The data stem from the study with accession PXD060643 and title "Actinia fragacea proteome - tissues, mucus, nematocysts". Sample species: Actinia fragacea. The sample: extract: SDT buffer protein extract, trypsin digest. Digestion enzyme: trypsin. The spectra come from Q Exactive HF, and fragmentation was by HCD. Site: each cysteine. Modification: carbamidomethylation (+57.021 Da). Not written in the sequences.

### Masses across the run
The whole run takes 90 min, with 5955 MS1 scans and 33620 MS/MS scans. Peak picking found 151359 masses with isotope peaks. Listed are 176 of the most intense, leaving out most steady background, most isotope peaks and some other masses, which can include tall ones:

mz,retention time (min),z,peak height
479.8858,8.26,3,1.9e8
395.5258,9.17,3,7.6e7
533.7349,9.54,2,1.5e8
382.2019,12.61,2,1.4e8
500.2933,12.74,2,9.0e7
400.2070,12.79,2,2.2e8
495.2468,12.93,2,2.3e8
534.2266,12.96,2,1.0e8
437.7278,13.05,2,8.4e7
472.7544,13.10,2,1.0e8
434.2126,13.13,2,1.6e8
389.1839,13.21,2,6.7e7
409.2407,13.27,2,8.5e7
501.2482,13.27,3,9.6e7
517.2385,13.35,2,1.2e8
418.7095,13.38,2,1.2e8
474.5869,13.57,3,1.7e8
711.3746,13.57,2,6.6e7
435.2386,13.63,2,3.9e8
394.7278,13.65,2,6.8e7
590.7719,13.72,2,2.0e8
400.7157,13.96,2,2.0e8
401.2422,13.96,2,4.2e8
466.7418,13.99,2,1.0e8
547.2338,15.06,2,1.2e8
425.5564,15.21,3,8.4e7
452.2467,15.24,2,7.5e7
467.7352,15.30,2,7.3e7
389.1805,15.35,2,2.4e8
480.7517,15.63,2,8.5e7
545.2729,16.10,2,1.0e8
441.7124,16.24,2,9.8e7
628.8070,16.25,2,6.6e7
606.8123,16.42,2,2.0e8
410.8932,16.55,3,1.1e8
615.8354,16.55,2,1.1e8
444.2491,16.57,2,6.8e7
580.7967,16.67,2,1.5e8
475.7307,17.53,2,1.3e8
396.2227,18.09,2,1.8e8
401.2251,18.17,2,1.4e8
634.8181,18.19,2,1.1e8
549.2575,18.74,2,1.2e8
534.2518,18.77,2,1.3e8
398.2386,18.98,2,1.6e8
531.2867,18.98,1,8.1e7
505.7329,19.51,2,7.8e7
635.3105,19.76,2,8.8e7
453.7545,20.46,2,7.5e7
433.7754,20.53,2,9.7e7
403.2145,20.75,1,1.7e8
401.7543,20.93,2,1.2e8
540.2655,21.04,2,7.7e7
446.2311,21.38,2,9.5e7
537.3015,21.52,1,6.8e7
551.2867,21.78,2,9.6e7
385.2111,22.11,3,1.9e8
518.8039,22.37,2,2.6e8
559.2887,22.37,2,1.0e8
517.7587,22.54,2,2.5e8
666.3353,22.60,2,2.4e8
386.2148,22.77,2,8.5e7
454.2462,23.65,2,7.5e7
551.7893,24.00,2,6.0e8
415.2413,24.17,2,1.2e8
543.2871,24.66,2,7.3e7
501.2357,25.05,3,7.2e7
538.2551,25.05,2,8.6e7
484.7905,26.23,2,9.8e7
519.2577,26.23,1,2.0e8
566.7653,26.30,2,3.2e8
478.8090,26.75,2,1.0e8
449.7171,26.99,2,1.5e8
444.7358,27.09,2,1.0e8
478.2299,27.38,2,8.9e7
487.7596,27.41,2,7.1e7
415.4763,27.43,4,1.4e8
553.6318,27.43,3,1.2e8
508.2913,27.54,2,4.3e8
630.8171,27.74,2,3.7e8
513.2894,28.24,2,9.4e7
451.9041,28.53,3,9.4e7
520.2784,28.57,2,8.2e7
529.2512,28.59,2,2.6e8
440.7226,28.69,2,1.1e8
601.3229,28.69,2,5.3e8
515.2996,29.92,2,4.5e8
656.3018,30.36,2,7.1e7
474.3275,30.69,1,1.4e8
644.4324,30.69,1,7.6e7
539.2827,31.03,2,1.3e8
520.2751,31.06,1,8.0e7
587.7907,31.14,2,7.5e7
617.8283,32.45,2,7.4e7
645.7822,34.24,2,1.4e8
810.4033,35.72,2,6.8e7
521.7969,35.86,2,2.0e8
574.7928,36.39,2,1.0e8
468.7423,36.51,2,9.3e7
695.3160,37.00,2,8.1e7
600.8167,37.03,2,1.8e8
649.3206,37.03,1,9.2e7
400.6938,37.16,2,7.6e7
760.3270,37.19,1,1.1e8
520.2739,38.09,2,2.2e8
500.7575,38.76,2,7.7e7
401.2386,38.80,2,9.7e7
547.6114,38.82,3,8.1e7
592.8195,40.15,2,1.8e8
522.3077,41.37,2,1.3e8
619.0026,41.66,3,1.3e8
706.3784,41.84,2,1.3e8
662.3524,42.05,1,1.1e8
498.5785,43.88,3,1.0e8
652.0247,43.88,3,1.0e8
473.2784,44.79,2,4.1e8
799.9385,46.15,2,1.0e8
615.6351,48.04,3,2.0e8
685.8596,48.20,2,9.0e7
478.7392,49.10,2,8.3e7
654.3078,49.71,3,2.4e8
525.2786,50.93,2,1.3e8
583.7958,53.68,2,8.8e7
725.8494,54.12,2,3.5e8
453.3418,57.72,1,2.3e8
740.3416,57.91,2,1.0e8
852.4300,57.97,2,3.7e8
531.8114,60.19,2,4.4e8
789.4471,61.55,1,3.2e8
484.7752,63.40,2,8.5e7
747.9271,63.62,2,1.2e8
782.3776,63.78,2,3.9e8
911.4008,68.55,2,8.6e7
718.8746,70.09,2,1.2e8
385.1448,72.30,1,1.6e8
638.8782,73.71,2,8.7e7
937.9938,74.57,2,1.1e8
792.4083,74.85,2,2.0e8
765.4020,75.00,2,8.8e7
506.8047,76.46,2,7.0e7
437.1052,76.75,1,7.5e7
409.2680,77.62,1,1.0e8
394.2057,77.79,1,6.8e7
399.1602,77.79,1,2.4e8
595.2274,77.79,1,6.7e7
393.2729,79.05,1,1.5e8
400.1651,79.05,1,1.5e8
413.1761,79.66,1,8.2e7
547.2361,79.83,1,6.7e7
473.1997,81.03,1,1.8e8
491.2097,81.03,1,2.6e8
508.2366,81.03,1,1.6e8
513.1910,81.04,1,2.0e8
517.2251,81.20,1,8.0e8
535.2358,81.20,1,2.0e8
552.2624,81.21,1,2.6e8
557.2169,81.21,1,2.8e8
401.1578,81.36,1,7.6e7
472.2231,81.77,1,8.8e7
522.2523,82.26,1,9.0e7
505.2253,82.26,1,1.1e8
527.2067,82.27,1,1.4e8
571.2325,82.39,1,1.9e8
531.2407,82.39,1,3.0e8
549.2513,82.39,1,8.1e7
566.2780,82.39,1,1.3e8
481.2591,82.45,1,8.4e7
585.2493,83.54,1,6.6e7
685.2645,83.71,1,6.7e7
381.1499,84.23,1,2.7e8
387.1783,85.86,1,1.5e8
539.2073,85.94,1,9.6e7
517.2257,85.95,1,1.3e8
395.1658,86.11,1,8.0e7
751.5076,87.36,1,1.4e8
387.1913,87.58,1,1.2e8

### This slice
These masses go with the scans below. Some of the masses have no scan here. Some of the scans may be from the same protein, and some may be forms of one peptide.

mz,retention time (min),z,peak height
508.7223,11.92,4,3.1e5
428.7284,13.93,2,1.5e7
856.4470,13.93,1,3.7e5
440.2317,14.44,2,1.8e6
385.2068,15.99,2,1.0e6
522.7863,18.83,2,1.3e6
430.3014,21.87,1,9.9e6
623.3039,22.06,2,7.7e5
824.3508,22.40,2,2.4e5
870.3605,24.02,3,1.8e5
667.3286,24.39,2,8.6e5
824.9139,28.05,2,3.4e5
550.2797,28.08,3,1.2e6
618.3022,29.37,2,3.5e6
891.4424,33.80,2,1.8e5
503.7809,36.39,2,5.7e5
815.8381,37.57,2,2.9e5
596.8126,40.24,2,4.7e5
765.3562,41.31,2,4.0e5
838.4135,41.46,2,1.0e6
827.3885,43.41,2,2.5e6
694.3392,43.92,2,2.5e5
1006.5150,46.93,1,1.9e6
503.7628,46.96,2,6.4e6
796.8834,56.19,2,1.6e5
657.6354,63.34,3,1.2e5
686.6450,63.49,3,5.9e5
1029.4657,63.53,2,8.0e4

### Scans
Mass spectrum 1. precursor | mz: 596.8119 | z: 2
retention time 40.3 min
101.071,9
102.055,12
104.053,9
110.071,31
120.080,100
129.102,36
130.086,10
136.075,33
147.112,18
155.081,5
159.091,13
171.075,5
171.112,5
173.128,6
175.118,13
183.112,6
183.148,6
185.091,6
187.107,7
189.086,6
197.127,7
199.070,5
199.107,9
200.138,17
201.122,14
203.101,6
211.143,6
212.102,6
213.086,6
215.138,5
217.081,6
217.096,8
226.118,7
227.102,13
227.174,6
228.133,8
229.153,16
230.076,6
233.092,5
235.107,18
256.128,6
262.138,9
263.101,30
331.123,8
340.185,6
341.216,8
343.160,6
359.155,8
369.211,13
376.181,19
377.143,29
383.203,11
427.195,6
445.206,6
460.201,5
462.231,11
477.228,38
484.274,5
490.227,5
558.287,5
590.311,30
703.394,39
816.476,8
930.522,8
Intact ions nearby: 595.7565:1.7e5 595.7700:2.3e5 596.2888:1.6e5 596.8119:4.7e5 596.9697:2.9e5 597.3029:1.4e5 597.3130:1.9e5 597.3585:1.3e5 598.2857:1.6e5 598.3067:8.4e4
Peak annotations: 147.112 [y1] | 262.138 [y2] | 376.181 [y3] | 477.228 [y4] | 590.311 [y5] | 703.394 [y6] | 816.476 [y7] | 930.522 [y8] | 263.101 [b2] | 377.143 [b3] | 490.227 [b4] | 129.102 [y1-H2O] | 130.086 [y1-NH3] | 359.155 [y3-NH3] | 460.201 [y4-NH3] | 235.107 [a2] | 462.231 [a4] | 197.127 [IT-H2O internal] | 200.138 [NI-CO internal] | 215.138 [IT internal] | 227.174 [II internal] | 228.133 [NI internal] | 230.076 [DN internal] | 331.123 [TND internal] | 341.216 [NII internal] | 343.160 [DNI internal] | 120.080 [Imm-F]
First choice: FDNIIITNDK
Reliability: very strong
Competing matches: none

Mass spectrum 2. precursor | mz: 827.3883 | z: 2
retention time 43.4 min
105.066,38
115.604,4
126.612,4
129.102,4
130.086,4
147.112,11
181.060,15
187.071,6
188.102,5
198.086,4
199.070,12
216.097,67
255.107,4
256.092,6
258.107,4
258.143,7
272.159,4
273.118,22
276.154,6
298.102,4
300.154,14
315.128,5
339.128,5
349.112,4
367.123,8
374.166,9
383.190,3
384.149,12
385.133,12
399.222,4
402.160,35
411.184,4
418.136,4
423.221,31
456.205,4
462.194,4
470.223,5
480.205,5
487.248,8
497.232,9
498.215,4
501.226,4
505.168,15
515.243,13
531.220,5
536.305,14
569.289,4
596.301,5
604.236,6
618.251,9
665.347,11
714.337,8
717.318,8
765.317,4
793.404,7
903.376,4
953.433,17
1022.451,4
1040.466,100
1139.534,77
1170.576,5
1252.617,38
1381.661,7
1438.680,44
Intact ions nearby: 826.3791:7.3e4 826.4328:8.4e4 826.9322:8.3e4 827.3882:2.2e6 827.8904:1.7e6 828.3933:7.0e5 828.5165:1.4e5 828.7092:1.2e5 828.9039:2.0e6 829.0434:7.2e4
Peak annotations: 147.112 [y1] | 276.154 [y2] | 423.221 [y3] | 536.305 [y4] | 665.347 [y5] | 793.404 [y6] | 953.433 [y7] | 1040.466 [y8] | 1139.534 [y9] | 1252.617 [y10] | 1381.661 [y11] | 1438.680 [y12] | 216.097 [b2] | 273.118 [b3] | 402.160 [b4] | 515.243 [b5] | 129.102 [y1-H2O] | 130.086 [y1-NH3] | 258.143 [y2-H2O] | 1022.451 [y8-H2O] | 198.086 [b2-H2O] | 199.070 [b2-NH3] | 255.107 [b3-H2O] | 256.092 [b3-NH3] | 384.149 [b4-H2O] | 385.133 [b4-NH3] | 497.232 [b5-H2O] | 498.215 [b5-NH3] | 596.301 [b6-H2O] | 188.102 [a2] | 374.166 [a4] | 487.248 [a5] | 187.071 [GE internal] | 258.107 [QE internal] | 300.154 [GEI internal] | 315.128 [QGE internal] | 399.222 [GEIV internal] | 418.136 [CQE internal] | 505.168 [SCQE internal] | 531.220 [CQEI internal]
First choice: SQGEIVSCQEIFEK
Reliability: very strong
Competing matches: none

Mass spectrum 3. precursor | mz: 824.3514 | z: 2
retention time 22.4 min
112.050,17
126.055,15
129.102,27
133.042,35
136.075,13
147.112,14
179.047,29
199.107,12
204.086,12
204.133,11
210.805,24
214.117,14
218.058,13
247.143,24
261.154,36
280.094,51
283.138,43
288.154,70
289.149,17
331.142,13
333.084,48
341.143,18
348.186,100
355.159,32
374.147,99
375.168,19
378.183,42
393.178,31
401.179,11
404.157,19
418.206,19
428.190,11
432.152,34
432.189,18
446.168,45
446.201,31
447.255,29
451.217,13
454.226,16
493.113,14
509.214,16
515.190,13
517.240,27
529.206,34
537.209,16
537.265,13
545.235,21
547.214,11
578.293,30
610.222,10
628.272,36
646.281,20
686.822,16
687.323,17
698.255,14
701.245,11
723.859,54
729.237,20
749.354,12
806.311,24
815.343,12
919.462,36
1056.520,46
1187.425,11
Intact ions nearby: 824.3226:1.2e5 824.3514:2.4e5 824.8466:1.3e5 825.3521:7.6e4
Peak annotations: 147.112 [y1] | 204.133 [y2] | 261.154 [y3] | 348.186 [y4] | 749.354 [y7] | 919.462 [y9] | 1056.520 [y10] | 578.293 [y11^2] | 686.822 [y13^2] | 333.084 [b3] | 493.113 [b4] | 729.237 [b6] | 1187.425 [b10] | 129.102 [y1-H2O] | 133.042 [a1] | 701.245 [a6] | 815.343 [prec-H2O^2] | 331.142 [GLC internal] | 432.152 [DGCV internal] | 687.323 [y13^2 iso1]
First choice: CDGCVHGLCQISGGK
Reliability: very strong
Competing matches: none

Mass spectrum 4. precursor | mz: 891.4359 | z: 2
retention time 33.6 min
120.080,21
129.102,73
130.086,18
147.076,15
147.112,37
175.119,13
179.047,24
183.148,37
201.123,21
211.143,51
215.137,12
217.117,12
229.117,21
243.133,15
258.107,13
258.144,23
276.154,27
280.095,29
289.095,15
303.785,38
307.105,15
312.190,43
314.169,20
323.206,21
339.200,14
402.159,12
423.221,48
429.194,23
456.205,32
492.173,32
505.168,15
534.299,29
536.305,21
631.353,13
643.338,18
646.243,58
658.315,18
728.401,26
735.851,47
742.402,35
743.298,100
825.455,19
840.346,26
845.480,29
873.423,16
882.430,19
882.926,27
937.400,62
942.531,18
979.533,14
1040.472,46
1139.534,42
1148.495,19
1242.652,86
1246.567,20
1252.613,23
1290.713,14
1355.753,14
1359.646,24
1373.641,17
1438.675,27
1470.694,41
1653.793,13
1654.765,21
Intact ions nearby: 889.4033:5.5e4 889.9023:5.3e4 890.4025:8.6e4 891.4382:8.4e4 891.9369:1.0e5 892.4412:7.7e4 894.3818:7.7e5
Compared with scan 2, this peptide measures about 128.10 Da heavier. Shared peaks include scan 2's y1, y2, y3, y4, y8, y9, y10 and y12. Shifted by that mass: that scan's b5 to 643.338 (b6 here).
Peak annotations: 147.112 [y1] | 276.154 [y2] | 423.221 [y3] | 536.305 [y4] | 1040.472 [y8] | 1139.534 [y9] | 1252.613 [y10] | 1438.675 [y12] | 643.338 [b6] | 742.402 [b7] | 1246.567 [b11] | 1359.646 [b12] | 129.102 [y1-H2O] | 130.086 [y1-NH3] | 258.144 [y2-H2O] | 882.430 [prec-H2O^2] | 882.926 [prec-NH3^2] | 402.159 [SQGE internal] | 505.168 [SCQE internal] | 120.080 [Imm-F]
First choice: KSQGEIVSCQEIFEK
Reliability: very strong
Competing matches: none

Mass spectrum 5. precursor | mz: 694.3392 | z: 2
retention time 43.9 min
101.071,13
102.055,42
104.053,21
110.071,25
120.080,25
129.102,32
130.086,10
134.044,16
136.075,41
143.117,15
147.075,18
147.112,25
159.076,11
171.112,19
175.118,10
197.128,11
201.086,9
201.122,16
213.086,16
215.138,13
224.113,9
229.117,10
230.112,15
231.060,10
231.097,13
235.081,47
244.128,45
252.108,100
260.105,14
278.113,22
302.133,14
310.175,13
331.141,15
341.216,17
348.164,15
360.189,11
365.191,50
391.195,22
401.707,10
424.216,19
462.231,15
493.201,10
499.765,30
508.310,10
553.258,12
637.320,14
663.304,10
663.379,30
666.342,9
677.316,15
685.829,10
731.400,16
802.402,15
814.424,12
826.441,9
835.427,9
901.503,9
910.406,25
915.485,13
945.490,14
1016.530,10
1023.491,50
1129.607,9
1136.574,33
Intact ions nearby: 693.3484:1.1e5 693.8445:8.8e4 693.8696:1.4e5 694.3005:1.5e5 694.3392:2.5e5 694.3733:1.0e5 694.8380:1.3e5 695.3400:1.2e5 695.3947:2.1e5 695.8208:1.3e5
Peak annotations: 147.112 [y1] | 310.175 [y2] | 424.216 [y3] | 553.258 [y4] | 666.342 [y5] | 910.406 [y7] | 1023.491 [y8] | 1136.574 [y9] | 637.320 [y10^2] | 252.108 [b2] | 365.191 [b3] | 835.427 [b7] | 129.102 [y1-H2O] | 130.086 [y1-NH3] | 235.081 [b2-NH3] | 348.164 [b3-NH3] | 224.113 [a2] | 685.829 [prec-NH3^2] | 201.122 [ID-CO internal] | 229.117 [ID internal] | 278.113 [NY internal] | 102.055 [Imm-E] | 110.071 [Imm-H] | 136.075 [Imm-Y]
First choice: NHLIDEIENYK
Reliability: strong
Competing matches: none

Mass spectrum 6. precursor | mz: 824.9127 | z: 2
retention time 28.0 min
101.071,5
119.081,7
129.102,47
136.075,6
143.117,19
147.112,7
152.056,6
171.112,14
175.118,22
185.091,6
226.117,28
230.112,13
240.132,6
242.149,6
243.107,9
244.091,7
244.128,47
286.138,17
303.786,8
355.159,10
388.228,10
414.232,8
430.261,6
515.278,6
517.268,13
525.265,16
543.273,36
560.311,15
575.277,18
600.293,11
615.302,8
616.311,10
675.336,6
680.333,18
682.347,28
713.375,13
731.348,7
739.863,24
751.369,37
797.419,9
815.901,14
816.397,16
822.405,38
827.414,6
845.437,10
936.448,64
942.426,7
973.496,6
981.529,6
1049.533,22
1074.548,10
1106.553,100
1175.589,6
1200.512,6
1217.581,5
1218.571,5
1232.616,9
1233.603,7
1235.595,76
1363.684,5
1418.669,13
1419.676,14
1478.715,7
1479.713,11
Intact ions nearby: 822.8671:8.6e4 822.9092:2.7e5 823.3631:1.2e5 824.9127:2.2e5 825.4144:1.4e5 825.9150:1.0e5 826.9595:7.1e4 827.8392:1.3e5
Peak annotations: 175.118 [y1] | 388.228 [y3] | 517.268 [y4] | 680.333 [y5] | 751.369 [y6] | 822.405 [y7] | 936.448 [y8] | 1049.533 [y9] | 525.265 [y9^2] | 1106.553 [y10] | 1235.595 [y11] | 1363.684 [y12] | 682.347 [y12^2] | 1478.715 [y13] | 739.863 [y13^2] | 171.112 [b2] | 286.138 [b3] | 414.232 [b4] | 543.273 [b5] | 600.293 [b6] | 713.375 [b7] | 827.414 [b8] | 1217.581 [y11-H2O] | 1218.571 [y11-NH3] | 731.348 [y13-NH3^2] | 143.117 [a2] | 515.278 [a5] | 815.901 [prec-H2O^2] | 816.397 [prec-NH3^2] | 244.091 [EN internal] | 244.128 [DK internal] | 136.075 [Imm-Y] | 1479.713 [y13 iso1]
First choice: AVDKEGLNAAYENVR
Reliability: very strong
Competing matches: none

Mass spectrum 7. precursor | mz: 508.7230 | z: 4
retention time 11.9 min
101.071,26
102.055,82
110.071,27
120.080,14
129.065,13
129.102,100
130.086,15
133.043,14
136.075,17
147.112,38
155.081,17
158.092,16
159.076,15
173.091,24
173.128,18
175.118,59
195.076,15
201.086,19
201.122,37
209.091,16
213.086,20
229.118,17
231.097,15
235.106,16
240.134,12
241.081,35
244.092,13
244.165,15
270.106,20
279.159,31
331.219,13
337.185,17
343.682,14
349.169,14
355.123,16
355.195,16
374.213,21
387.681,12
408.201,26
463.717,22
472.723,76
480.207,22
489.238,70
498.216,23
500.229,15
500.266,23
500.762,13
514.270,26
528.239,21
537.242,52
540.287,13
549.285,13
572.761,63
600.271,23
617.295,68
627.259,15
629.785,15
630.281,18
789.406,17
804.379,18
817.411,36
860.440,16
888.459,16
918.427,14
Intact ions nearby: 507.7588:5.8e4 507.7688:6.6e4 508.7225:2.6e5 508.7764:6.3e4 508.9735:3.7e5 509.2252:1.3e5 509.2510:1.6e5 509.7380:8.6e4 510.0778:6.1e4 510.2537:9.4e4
Peak annotations: 175.118 [y1] | 331.219 [y2] | 279.159 [y4^2] | 343.682 [y5^2] | 408.201 [y6^2] | 472.723 [y7^2] | 537.242 [y8^2] | 572.761 [y9^2] | 629.785 [y10^2] | 158.092 [y1-NH3] | 540.287 [y4-NH3] | 463.717 [y7-H2O^2] | 528.239 [y8-H2O^2] | 241.081 [b2-H2O] | 498.216 [b4-H2O] | 627.259 [b5-H2O] | 102.055 [a1] | 231.097 [a2] | 630.281 [y10^2 iso1]
First choice: EEKEEENAEEEEPERR
Reliability: very strong
Competing matches: none

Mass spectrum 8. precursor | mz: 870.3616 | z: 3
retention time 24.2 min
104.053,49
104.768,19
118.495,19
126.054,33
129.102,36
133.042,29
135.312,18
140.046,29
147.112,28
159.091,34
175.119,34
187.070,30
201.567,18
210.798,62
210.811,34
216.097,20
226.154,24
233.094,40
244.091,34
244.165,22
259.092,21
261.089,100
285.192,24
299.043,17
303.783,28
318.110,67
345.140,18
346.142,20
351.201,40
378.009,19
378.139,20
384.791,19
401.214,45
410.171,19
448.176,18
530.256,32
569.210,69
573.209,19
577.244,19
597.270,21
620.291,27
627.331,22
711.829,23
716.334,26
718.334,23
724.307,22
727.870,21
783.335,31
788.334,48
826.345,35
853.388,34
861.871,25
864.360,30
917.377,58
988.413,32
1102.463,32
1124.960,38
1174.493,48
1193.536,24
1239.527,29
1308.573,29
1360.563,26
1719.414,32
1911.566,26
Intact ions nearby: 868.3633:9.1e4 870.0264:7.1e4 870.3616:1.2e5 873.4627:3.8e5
Peak annotations: 175.119 [y1] | 401.214 [y3] | 530.256 [y4] | 788.334 [y6] | 917.377 [y7] | 988.413 [y8] | 1124.960 [y18^2] | 1174.493 [y19^2] | 783.335 [y19^3] | 826.345 [y20^3] | 261.089 [b2] | 233.094 [a2] | 864.360 [prec-NH3^3] | 104.053 [Imm-M]
First choice: MEVDEKEEKEEEN(deam)AEEEEPER isolated at M+1
Reliability: moderate
Competing matches: MEVDEKEEKEEENAEEEEPER isolated at M+2 [very weak]
The 1 Da shift has two readings: isotope or deamidation.

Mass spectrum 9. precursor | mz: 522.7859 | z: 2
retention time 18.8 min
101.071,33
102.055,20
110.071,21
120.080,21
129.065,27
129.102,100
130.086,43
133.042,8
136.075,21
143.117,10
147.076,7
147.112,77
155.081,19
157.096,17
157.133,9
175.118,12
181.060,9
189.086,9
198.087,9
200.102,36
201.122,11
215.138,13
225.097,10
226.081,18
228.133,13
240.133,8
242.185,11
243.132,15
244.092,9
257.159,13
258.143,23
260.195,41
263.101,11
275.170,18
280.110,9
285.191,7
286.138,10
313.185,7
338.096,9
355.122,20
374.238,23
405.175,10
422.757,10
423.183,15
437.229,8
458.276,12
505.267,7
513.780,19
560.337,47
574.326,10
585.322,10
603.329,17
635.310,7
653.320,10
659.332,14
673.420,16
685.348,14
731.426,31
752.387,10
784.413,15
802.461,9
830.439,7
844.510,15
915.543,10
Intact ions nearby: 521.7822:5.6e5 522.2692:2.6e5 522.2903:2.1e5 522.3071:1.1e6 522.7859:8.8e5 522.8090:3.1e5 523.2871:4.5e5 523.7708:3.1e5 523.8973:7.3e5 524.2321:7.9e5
Peak annotations: 147.112 [y1] | 275.170 [y2] | 374.238 [y3] | 560.337 [y5] | 673.420 [y6] | 802.461 [y7] | 129.102 [y1-H2O] | 130.086 [y1-NH3] | 257.159 [y2-H2O] | 258.143 [y2-NH3] | 225.097 [b2-H2O] | 226.081 [b2-NH3] | 355.122 [b3-NH3] | 653.320 [b6-H2O] | 752.387 [b7-H2O] | 101.071 [a1] | 513.780 [prec-H2O^2] | 102.055 [Imm-E]
First choice: QNEISVVQK
Reliability: very strong
Competing matches: none

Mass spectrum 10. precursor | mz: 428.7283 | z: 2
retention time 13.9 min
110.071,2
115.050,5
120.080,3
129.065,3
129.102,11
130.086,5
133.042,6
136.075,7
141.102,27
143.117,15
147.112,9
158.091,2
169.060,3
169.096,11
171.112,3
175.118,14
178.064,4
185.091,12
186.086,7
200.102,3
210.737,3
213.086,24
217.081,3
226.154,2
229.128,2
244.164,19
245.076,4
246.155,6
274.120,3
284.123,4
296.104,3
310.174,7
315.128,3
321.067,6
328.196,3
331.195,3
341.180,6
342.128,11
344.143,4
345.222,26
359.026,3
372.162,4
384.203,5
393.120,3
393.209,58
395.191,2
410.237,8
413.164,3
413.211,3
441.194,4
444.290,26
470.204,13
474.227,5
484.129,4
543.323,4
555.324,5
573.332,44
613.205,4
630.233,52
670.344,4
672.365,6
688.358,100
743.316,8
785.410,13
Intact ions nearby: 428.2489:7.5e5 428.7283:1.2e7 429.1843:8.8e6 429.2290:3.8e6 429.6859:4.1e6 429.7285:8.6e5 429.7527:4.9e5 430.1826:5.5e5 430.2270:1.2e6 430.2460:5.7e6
Peak annotations: 175.118 [y1] | 246.155 [y2] | 345.222 [y3] | 444.290 [y4] | 573.332 [y5] | 688.358 [y6] | 785.410 [y7] | 393.209 [y7^2] | 169.096 [b2] | 284.123 [b3] | 413.164 [b4] | 158.091 [y1-NH3] | 229.128 [y2-NH3] | 328.196 [y3-NH3] | 555.324 [y5-H2O] | 670.344 [y6-H2O] | 384.203 [y7-H2O^2] | 141.102 [a2] | 143.117 [VA-CO internal] | 171.112 [VA internal] | 185.091 [PD-CO internal] | 213.086 [PD internal] | 217.081 [DE-CO internal] | 245.076 [DE internal] | 342.128 [PDE internal] | 344.143 [DEV internal] | 441.194 [PDEV internal]
First choice: APDEVVAR
Reliability: very strong
Competing matches: none

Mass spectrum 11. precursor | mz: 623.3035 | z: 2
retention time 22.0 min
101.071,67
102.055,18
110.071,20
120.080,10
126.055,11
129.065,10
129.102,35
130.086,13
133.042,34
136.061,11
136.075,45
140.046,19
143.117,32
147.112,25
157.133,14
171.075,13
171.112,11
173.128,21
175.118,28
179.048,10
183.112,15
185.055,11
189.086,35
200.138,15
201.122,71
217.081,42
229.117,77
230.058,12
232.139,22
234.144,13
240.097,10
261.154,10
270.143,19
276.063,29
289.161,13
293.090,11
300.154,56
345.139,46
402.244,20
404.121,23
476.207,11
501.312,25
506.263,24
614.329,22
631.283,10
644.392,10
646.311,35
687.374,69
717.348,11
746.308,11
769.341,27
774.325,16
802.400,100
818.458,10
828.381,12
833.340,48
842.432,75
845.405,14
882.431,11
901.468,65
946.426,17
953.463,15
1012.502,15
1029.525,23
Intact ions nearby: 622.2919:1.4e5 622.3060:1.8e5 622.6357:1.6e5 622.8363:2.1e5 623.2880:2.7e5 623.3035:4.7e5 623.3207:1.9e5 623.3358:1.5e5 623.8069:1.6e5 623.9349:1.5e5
Peak annotations: 175.118 [y1] | 289.161 [y2] | 402.244 [y3] | 501.312 [y4] | 687.374 [y6] | 802.400 [y7] | 901.468 [y8] | 1029.525 [y9] | 217.081 [b2] | 345.139 [b3] | 1012.502 [y9-NH3] | 506.263 [y9-H2O^2] | 189.086 [a2] | 101.071 [Imm-Q] | 102.055 [Imm-E]
First choice: SEQVDGEVINR
Reliability: very strong
Competing matches: none

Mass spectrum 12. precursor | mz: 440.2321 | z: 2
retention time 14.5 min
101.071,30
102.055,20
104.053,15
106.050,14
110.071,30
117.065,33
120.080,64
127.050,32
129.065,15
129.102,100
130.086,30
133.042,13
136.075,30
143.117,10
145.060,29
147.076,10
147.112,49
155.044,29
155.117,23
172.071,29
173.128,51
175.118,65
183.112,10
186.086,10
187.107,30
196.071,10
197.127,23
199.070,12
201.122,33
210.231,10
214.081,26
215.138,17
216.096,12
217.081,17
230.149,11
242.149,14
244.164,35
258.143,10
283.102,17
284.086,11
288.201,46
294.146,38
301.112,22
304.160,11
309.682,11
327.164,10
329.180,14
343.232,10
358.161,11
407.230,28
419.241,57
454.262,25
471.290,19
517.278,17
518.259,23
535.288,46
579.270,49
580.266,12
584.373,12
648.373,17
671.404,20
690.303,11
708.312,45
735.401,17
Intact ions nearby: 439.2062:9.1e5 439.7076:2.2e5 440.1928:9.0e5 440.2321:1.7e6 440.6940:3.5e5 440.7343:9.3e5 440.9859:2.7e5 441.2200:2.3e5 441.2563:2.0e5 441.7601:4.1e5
Peak annotations: 147.112 [y1] | 294.146 [y2] | 407.230 [y3] | 535.288 [y4] | 648.373 [y5] | 735.401 [y6] | 145.060 [b2] | 129.102 [y1-H2O] | 130.086 [y1-NH3] | 230.149 [y2-CH4SO] | 343.232 [y3-CH4SO] | 471.290 [y4-CH4SO] | 517.278 [y4-H2O] | 518.259 [y4-NH3] | 584.373 [y5-CH4SO] | 671.404 [y6-CH4SO] | 127.050 [b2-H2O] | 214.081 [b3-H2O] | 327.164 [b4-H2O] | 117.065 [a2] | 329.180 [SIQ internal] | 101.071 [Imm-Q] | 104.053 [Imm-M]
First choice: GSSIQIM(ox)K
Reliability: very strong
Competing matches: none

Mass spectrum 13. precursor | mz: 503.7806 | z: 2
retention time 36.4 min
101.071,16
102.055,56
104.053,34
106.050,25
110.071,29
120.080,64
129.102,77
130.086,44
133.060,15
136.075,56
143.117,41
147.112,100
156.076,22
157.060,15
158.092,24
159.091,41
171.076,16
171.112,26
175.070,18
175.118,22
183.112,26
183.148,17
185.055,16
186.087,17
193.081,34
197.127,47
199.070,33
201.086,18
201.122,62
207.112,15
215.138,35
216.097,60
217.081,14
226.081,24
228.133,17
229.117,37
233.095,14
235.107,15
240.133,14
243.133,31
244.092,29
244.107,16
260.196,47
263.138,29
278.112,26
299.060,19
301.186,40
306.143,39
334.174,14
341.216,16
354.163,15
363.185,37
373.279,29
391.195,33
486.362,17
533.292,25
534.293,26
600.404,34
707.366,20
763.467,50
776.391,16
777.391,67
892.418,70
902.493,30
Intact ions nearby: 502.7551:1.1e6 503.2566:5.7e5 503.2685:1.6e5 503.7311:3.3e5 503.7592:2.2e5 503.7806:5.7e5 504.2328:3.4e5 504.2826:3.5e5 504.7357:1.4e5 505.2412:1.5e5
Peak annotations: 147.112 [y1] | 260.196 [y2] | 373.279 [y3] | 486.362 [y4] | 600.404 [y5] | 763.467 [y6] | 244.092 [b2] | 129.102 [y1-H2O] | 130.086 [y1-NH3] | 226.081 [b2-H2O] | 216.097 [a2] | 341.216 [NII internal] | 391.195 [YNI internal] | 102.055 [Imm-E] | 136.075 [Imm-Y]
First choice: NEYNIIIK
Reliability: very strong
Competing matches: none

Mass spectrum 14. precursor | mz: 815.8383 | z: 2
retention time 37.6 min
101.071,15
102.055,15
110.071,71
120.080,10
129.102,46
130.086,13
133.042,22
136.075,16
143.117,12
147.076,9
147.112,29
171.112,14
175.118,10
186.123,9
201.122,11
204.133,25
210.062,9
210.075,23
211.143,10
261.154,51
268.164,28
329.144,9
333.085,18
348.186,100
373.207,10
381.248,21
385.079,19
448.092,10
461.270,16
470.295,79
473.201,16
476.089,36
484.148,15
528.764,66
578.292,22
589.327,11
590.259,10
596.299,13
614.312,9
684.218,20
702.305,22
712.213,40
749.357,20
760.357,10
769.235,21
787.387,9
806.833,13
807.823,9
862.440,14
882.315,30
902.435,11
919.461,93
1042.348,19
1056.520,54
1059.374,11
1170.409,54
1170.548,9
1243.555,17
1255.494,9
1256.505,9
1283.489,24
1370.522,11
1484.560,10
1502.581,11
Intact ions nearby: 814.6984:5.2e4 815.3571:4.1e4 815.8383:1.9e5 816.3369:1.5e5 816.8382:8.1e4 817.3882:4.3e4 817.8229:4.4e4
Peak annotations: -
First choice: not identified

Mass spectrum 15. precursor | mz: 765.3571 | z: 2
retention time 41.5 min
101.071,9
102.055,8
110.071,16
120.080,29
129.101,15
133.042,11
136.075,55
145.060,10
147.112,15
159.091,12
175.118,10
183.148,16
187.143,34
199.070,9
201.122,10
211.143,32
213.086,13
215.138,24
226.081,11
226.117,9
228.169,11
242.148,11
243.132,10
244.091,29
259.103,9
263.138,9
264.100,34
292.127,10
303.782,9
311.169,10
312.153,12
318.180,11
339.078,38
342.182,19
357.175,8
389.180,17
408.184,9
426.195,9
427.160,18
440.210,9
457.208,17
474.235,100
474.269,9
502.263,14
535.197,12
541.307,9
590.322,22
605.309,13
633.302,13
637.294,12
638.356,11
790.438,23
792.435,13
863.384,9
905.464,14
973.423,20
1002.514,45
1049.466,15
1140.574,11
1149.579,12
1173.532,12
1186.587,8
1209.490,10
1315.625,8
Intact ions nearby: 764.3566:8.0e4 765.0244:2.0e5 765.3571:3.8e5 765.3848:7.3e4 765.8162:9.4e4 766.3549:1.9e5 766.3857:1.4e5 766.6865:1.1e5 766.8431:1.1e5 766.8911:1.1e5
Peak annotations: 147.112 [y1] | 973.423 [y8] | 1173.532 [y10] | 244.091 [b2] | 357.175 [b3] | 129.101 [y1-H2O] | 226.081 [b2-H2O] | 426.195 [b4-H2O] | 102.055 [a1] | 136.075 [Imm-Y]
First choice: ENISITTSMNEYK
Reliability: moderate
Competing matches: none

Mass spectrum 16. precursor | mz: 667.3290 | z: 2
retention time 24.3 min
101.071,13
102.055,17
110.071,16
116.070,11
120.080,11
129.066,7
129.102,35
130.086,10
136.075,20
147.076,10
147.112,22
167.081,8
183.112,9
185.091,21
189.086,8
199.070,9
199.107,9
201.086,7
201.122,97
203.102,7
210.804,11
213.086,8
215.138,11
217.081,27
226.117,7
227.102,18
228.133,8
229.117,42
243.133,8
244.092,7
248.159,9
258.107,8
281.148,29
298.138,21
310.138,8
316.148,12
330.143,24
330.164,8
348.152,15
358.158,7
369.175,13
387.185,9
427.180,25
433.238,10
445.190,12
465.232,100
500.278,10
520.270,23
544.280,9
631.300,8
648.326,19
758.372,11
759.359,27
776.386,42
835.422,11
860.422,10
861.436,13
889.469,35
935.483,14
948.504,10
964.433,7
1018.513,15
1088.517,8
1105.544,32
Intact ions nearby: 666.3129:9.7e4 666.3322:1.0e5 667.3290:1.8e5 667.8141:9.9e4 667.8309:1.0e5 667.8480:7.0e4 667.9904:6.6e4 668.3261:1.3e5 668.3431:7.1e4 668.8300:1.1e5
Peak annotations: 147.112 [y1] | 248.159 [y2] | 433.238 [y4] | 520.270 [y5] | 648.326 [y6] | 776.386 [y7] | 889.469 [y8] | 1018.513 [y9] | 1105.544 [y10] | 229.117 [b2] | 316.148 [b3] | 445.190 [b4] | 129.102 [y1-H2O] | 130.086 [y1-NH3] | 631.300 [y6-NH3] | 758.372 [y7-H2O] | 759.359 [y7-NH3] | 1088.517 [y10-NH3] | 298.138 [b3-H2O] | 427.180 [b4-H2O] | 201.122 [a2] | 189.086 [SE-CO internal] | 199.070 [SE-H2O internal] | 215.138 [EI-CO internal] | 217.081 [SE internal] | 243.133 [EI internal] | 330.164 [LSE internal] | 101.071 [Imm-Q] | 102.055 [Imm-E]
First choice: DLSEIQQSNATK
Reliability: very strong
Competing matches: none

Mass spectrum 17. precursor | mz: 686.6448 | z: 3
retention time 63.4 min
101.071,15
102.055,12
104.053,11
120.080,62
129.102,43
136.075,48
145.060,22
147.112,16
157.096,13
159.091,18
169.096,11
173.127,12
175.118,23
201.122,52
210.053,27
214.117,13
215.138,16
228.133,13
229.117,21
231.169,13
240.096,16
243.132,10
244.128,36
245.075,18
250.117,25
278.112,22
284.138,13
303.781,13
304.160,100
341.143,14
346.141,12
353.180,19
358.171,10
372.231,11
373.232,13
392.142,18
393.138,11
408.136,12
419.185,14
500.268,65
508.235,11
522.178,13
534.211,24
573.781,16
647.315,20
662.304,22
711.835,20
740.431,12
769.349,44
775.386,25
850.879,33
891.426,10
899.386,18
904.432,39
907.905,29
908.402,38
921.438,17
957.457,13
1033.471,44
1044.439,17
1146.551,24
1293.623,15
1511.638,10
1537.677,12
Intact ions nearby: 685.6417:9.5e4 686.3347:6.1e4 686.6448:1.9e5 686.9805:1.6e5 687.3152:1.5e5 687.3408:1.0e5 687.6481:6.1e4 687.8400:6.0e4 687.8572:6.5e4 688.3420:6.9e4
Peak annotations: 175.118 [y1] | 304.160 [y2] | 419.185 [y3] | 534.211 [y4] | 662.304 [y5] | 775.386 [y6] | 904.432 [y7] | 1033.471 [y8] | 1146.551 [y9] | 573.781 [y9^2] | 1293.623 [y10] | 647.315 [y10^2] | 711.835 [y11^2] | 1537.677 [y12] | 769.349 [y12^2] | 850.879 [y13^2] | 907.905 [y14^2] | 145.060 [b2] | 244.128 [b3] | 358.171 [b4] | 508.235 [y8-H2O^2] | 899.386 [y14-NH3^2] | 341.143 [b4-NH3] | 129.102 [GV-CO internal] | 157.096 [GV internal] | 214.117 [VN internal] | 215.138 [LE-CO internal] | 243.132 [LE internal] | 245.075 [DE internal] | 250.117 [NY-CO internal] | 278.112 [NY internal] | 392.142 [DEF internal] | 393.138 [NYD internal] | 408.136 [YDE internal] | 500.268 [EELK internal] | 522.178 [NYDE internal] | 102.055 [Imm-E] | 120.080 [Imm-F] | 136.075 [Imm-Y] | 908.402 [y14^2 iso1]
First choice: SGVNYDEFLEELKDDER
Reliability: very strong
Competing matches: none

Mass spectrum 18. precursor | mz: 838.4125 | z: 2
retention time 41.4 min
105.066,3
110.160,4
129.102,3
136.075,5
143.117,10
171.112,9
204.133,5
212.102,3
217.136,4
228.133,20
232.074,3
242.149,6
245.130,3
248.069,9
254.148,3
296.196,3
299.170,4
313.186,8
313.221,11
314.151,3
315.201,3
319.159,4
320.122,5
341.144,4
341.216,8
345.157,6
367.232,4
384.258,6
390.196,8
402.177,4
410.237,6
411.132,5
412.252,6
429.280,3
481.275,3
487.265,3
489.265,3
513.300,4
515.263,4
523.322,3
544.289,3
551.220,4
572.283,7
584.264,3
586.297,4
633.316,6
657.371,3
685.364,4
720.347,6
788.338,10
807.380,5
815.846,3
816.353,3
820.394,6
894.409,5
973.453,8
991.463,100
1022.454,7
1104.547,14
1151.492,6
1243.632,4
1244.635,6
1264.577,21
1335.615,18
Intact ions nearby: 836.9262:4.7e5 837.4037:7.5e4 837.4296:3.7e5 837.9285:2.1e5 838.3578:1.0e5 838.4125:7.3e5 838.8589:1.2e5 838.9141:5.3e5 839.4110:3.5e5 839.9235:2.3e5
Peak annotations: 204.133 [y2] | 319.159 [y3] | 390.196 [y4] | 489.265 [y5] | 633.316 [y7] | 720.347 [y8] | 807.380 [y9] | 894.409 [y10] | 991.463 [y11] | 1104.547 [y12] | 1264.577 [y13] | 1335.615 [y14] | 171.112 [b2] | 228.133 [b3] | 341.216 [b4] | 412.252 [b5] | 572.283 [b6] | 685.364 [b7] | 129.102 [y1-H2O] | 973.453 [y11-H2O] | 143.117 [a2] | 313.221 [a4] | 384.258 [a5] | 544.289 [a6] | 657.371 [a7] | 232.074 [AC internal] | 242.149 [GLA internal] | 345.157 [LAC internal] | 402.177 [GLAC internal]
First choice: AVGLACLPSSSGSVADGK
Reliability: strong
Competing matches: none

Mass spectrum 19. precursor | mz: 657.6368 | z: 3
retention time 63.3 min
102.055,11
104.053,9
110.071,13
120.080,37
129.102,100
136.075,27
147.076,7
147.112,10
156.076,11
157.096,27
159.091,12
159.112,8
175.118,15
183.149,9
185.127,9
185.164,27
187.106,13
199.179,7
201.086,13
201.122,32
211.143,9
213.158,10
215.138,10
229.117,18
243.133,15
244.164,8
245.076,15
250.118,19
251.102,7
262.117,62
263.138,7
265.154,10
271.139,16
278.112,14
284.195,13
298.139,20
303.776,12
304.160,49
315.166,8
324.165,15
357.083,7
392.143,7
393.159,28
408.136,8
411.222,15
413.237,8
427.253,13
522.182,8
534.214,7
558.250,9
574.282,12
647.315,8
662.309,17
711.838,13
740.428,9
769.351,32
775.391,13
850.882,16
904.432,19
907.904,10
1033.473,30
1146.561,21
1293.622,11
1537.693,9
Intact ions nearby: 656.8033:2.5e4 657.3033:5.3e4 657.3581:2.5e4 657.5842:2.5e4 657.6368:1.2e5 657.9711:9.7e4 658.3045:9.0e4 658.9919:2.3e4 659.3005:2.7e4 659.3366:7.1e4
Against scan 17, the neutral mass is about 87.02 Da lighter. Shared peaks include that scan's y9, y10, y10^2, y11^2, y12, y12^2, y13^2 and y14^2. Shifted by that mass: scan 17's b4 to 271.139 (b3 here).
Peak annotations: 175.118 [y1] | 304.160 [y2] | 534.214 [y4] | 662.309 [y5] | 775.391 [y6] | 904.432 [y7] | 1033.473 [y8] | 1146.561 [y9] | 1293.622 [y10] | 647.315 [y10^2] | 711.838 [y11^2] | 1537.693 [y12] | 769.351 [y12^2] | 850.882 [y13^2] | 907.904 [y14^2] | 157.096 [b2] | 271.139 [b3] | 129.102 [a2] | 215.138 [LE-CO internal] | 243.133 [LE internal] | 245.076 [DE internal] | 250.118 [NY-CO internal] | 278.112 [NY internal] | 392.143 [DEF internal] | 408.136 [YDE internal] | 522.182 [NYDE internal] | 102.055 [Imm-E] | 120.080 [Imm-F] | 136.075 [Imm-Y]
First choice: GVNYDEFLEELKDDER
Reliability: very strong
Competing matches: none

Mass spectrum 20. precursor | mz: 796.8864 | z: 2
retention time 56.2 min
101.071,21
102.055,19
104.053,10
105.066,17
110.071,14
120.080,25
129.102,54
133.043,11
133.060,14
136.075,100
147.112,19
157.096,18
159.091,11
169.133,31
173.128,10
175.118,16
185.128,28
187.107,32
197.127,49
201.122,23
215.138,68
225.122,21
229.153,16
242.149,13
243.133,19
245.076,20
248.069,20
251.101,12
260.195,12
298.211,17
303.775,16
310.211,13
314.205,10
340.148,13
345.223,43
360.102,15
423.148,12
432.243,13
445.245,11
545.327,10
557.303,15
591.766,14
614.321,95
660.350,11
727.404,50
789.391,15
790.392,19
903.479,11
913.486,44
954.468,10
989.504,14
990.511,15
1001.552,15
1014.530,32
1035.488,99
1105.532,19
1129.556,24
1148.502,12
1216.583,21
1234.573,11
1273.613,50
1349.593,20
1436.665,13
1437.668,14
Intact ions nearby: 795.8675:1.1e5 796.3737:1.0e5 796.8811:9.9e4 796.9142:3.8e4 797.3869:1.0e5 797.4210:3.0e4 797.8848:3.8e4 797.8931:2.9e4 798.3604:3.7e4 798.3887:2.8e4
Peak annotations: 175.118 [y1] | 345.223 [y3] | 557.303 [y5] | 614.321 [y6] | 727.404 [y7] | 913.486 [y8] | 1014.530 [y9] | 1129.556 [y10] | 1216.583 [y11] | 1273.613 [y12] | 1436.665 [y13] | 157.096 [b2] | 129.102 [a2] | 423.148 [YGSD internal] | 136.075 [Imm-Y] | 159.091 [Imm-W] | 1437.668 [y13 iso1]
First choice: GVYGSDTWLGPDGIR
Reliability: very strong
Competing matches: none

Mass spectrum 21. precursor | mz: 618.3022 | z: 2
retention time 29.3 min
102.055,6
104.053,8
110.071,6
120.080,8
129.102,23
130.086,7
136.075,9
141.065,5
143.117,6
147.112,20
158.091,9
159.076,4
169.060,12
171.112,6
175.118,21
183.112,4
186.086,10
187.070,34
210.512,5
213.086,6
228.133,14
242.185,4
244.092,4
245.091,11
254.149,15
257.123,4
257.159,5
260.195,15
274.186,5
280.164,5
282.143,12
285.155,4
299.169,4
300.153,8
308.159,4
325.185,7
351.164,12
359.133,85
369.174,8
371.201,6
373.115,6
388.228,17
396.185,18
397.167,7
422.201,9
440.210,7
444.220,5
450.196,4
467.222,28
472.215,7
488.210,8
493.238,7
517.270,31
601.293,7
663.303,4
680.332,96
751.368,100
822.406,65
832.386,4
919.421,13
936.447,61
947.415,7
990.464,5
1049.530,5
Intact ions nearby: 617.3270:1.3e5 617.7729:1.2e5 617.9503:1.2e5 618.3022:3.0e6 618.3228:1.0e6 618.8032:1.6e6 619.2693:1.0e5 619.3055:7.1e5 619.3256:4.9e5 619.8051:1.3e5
Compared with scan 6, this peptide measures about 413.22 Da lighter. The peaks in common include that scan's y1, y3, y4, y5, y6, y7, y8 and y9. Moved by the same mass: that scan's b6 to 187.070 (b2 here), b7 to 300.153 (b3 here).
Peak annotations: 175.118 [y1] | 274.186 [y2] | 388.228 [y3] | 517.270 [y4] | 680.332 [y5] | 751.368 [y6] | 822.406 [y7] | 936.447 [y8] | 1049.530 [y9] | 187.070 [b2] | 300.153 [b3] | 158.091 [y1-NH3] | 257.159 [y2-NH3] | 371.201 [y3-NH3] | 663.303 [y5-NH3] | 919.421 [y8-NH3] | 169.060 [b2-H2O] | 282.143 [b3-H2O] | 396.185 [b4-H2O] | 397.167 [b4-NH3] | 467.222 [b5-H2O] | 102.055 [a1] | 159.076 [a2] | 143.117 [GL-CO internal] | 171.112 [GL internal] | 186.086 [NA internal] | 228.133 [LN internal] | 244.092 [EN internal] | 257.123 [NAA internal] | 285.155 [GLN internal] | 299.169 [LNA internal] | 136.075 [Imm-Y]
First choice: EGLNAAYENVR
Reliability: very strong
Competing matches: none

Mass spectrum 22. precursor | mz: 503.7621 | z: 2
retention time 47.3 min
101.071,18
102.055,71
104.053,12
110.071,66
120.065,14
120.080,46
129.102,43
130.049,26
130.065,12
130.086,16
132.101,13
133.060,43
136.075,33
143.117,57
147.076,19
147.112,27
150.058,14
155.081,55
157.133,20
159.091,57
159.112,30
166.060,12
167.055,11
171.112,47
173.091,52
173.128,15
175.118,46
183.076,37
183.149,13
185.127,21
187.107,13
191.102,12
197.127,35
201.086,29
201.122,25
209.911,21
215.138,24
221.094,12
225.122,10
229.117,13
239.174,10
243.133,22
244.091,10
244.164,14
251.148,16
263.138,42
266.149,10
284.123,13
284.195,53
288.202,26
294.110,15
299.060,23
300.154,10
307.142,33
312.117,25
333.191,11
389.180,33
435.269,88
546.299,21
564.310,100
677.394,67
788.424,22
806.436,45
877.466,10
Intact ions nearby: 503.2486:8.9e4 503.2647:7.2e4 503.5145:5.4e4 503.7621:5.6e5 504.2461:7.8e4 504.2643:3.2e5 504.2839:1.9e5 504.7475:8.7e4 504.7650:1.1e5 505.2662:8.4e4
Peak annotations: 175.118 [y1] | 288.202 [y2] | 435.269 [y3] | 564.310 [y4] | 677.394 [y5] | 806.436 [y6] | 877.466 [y7] | 201.086 [b2] | 546.299 [y4-H2O] | 788.424 [y6-H2O] | 183.076 [b2-H2O] | 312.117 [b3-H2O] | 102.055 [a1] | 173.091 [a2] | 120.080 [Imm-F]
First choice: EAELEFLR
Reliability: very strong
Competing matches: none

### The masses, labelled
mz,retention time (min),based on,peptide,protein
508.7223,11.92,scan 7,EEKEEENAEEEEPERR,Calnexin-like (A0A6P8HHA9)
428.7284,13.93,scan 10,APDEVVAR,60S ribosomal protein L18a (A0A6P8IIP3)
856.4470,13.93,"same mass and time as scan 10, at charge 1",APDEVVAR,60S ribosomal protein L18a (A0A6P8IIP3)
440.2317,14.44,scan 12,GSSIQIM(ox)K,60S ribosomal protein L18a (A0A6P8IIP3)
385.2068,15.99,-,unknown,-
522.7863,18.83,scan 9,QNEISVVQK,Major antigen-like (A0A6P8ILJ0)
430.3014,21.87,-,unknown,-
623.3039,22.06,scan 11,SEQVDGEVINR,Major antigen-like (A0A6P8ILJ0)
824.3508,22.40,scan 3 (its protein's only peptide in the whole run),CDGCVHGLCQISGGK,Neurogenic locus notch homolog protein 1-like (A0A6P8IF13) (rests on one peptide)
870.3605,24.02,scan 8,MEVDEKEEKEEEN(deam)AEEEEPER isolated at M+1 (uncertain),Calnexin-like (A0A6P8HHA9)
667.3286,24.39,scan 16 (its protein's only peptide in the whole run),DLSEIQQSNATK,(S)-3-amino-2-methylpropionate transaminase (A0A6P8IL65) (rests on one peptide)
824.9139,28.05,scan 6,AVDKEGLNAAYENVR,Coactosin-like protein (A0A6P8HC14)
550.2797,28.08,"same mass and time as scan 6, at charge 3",AVDKEGLNAAYENVR,Coactosin-like protein (A0A6P8HC14)
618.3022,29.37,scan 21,EGLNAAYENVR,Coactosin-like protein (A0A6P8HC14)
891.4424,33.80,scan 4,KSQGEIVSCQEIFEK,60S ribosomal protein L18a (A0A6P8IIP3)
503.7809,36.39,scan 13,NEYNIIIK,Major antigen-like (A0A6P8ILJ0)
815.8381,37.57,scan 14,unknown,-
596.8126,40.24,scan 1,FDNIIITNDK,Calnexin-like (A0A6P8HHA9)
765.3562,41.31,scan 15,ENISITTSMNEYK (uncertain),"Major antigen-like (A0A6P8ILJ0), if the peptide is right"
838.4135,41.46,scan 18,AVGLACLPSSSGSVADGK,Uncharacterized protein LOC116301615 (A0A6P8IID2)
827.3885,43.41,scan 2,SQGEIVSCQEIFEK,60S ribosomal protein L18a (A0A6P8IIP3)
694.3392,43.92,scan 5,NHLIDEIENYK,Major antigen-like (A0A6P8ILJ0)
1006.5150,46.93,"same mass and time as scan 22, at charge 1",EAELEFLR,Major antigen-like (A0A6P8ILJ0)
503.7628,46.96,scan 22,EAELEFLR,Major antigen-like (A0A6P8ILJ0)
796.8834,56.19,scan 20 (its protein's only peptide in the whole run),GVYGSDTWLGPDGIR,Uncharacterized protein LOC116298081 (A0A6P8IAN1) (rests on one peptide)
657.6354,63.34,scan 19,GVNYDEFLEELKDDER,Coactosin-like protein (A0A6P8HC14)
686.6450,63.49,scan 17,SGVNYDEFLEELKDDER,Coactosin-like protein (A0A6P8HC14)
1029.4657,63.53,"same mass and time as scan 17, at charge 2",SGVNYDEFLEELKDDER,Coactosin-like protein (A0A6P8HC14)

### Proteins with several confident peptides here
- Scans 1, 7 and 8: 3 peptides of Calnexin-like (LOC116292589, A0A6P8HHA9, Actinia tenebrosa). These scans cover residues 450-459 and 564-585 of its 595 residues.
- Scans 2, 4, 10 and 12: 4 peptides of 60S ribosomal protein L18a (LOC116301669, A0A6P8IIP3, Actinia tenebrosa). These scans cover residues 34-41, 56-70 and 121-128 of its 176 residues.
- Scans 5, 9, 11, 13 and 22: 5 peptides of Major antigen-like (LOC116302482, A0A6P8ILJ0, Actinia tenebrosa). These scans cover residues 342-349, 437-447, 1384-1394, 2026-2034 and 3236-3243 of its 3603 residues. Scan 15 may belong here too.
- Scans 6, 17, 19 and 21: 4 peptides of Coactosin-like protein (LOC116289870, A0A6P8HC14, Actinia tenebrosa). These scans cover residues 3-17 and 41-57 of its 142 residues.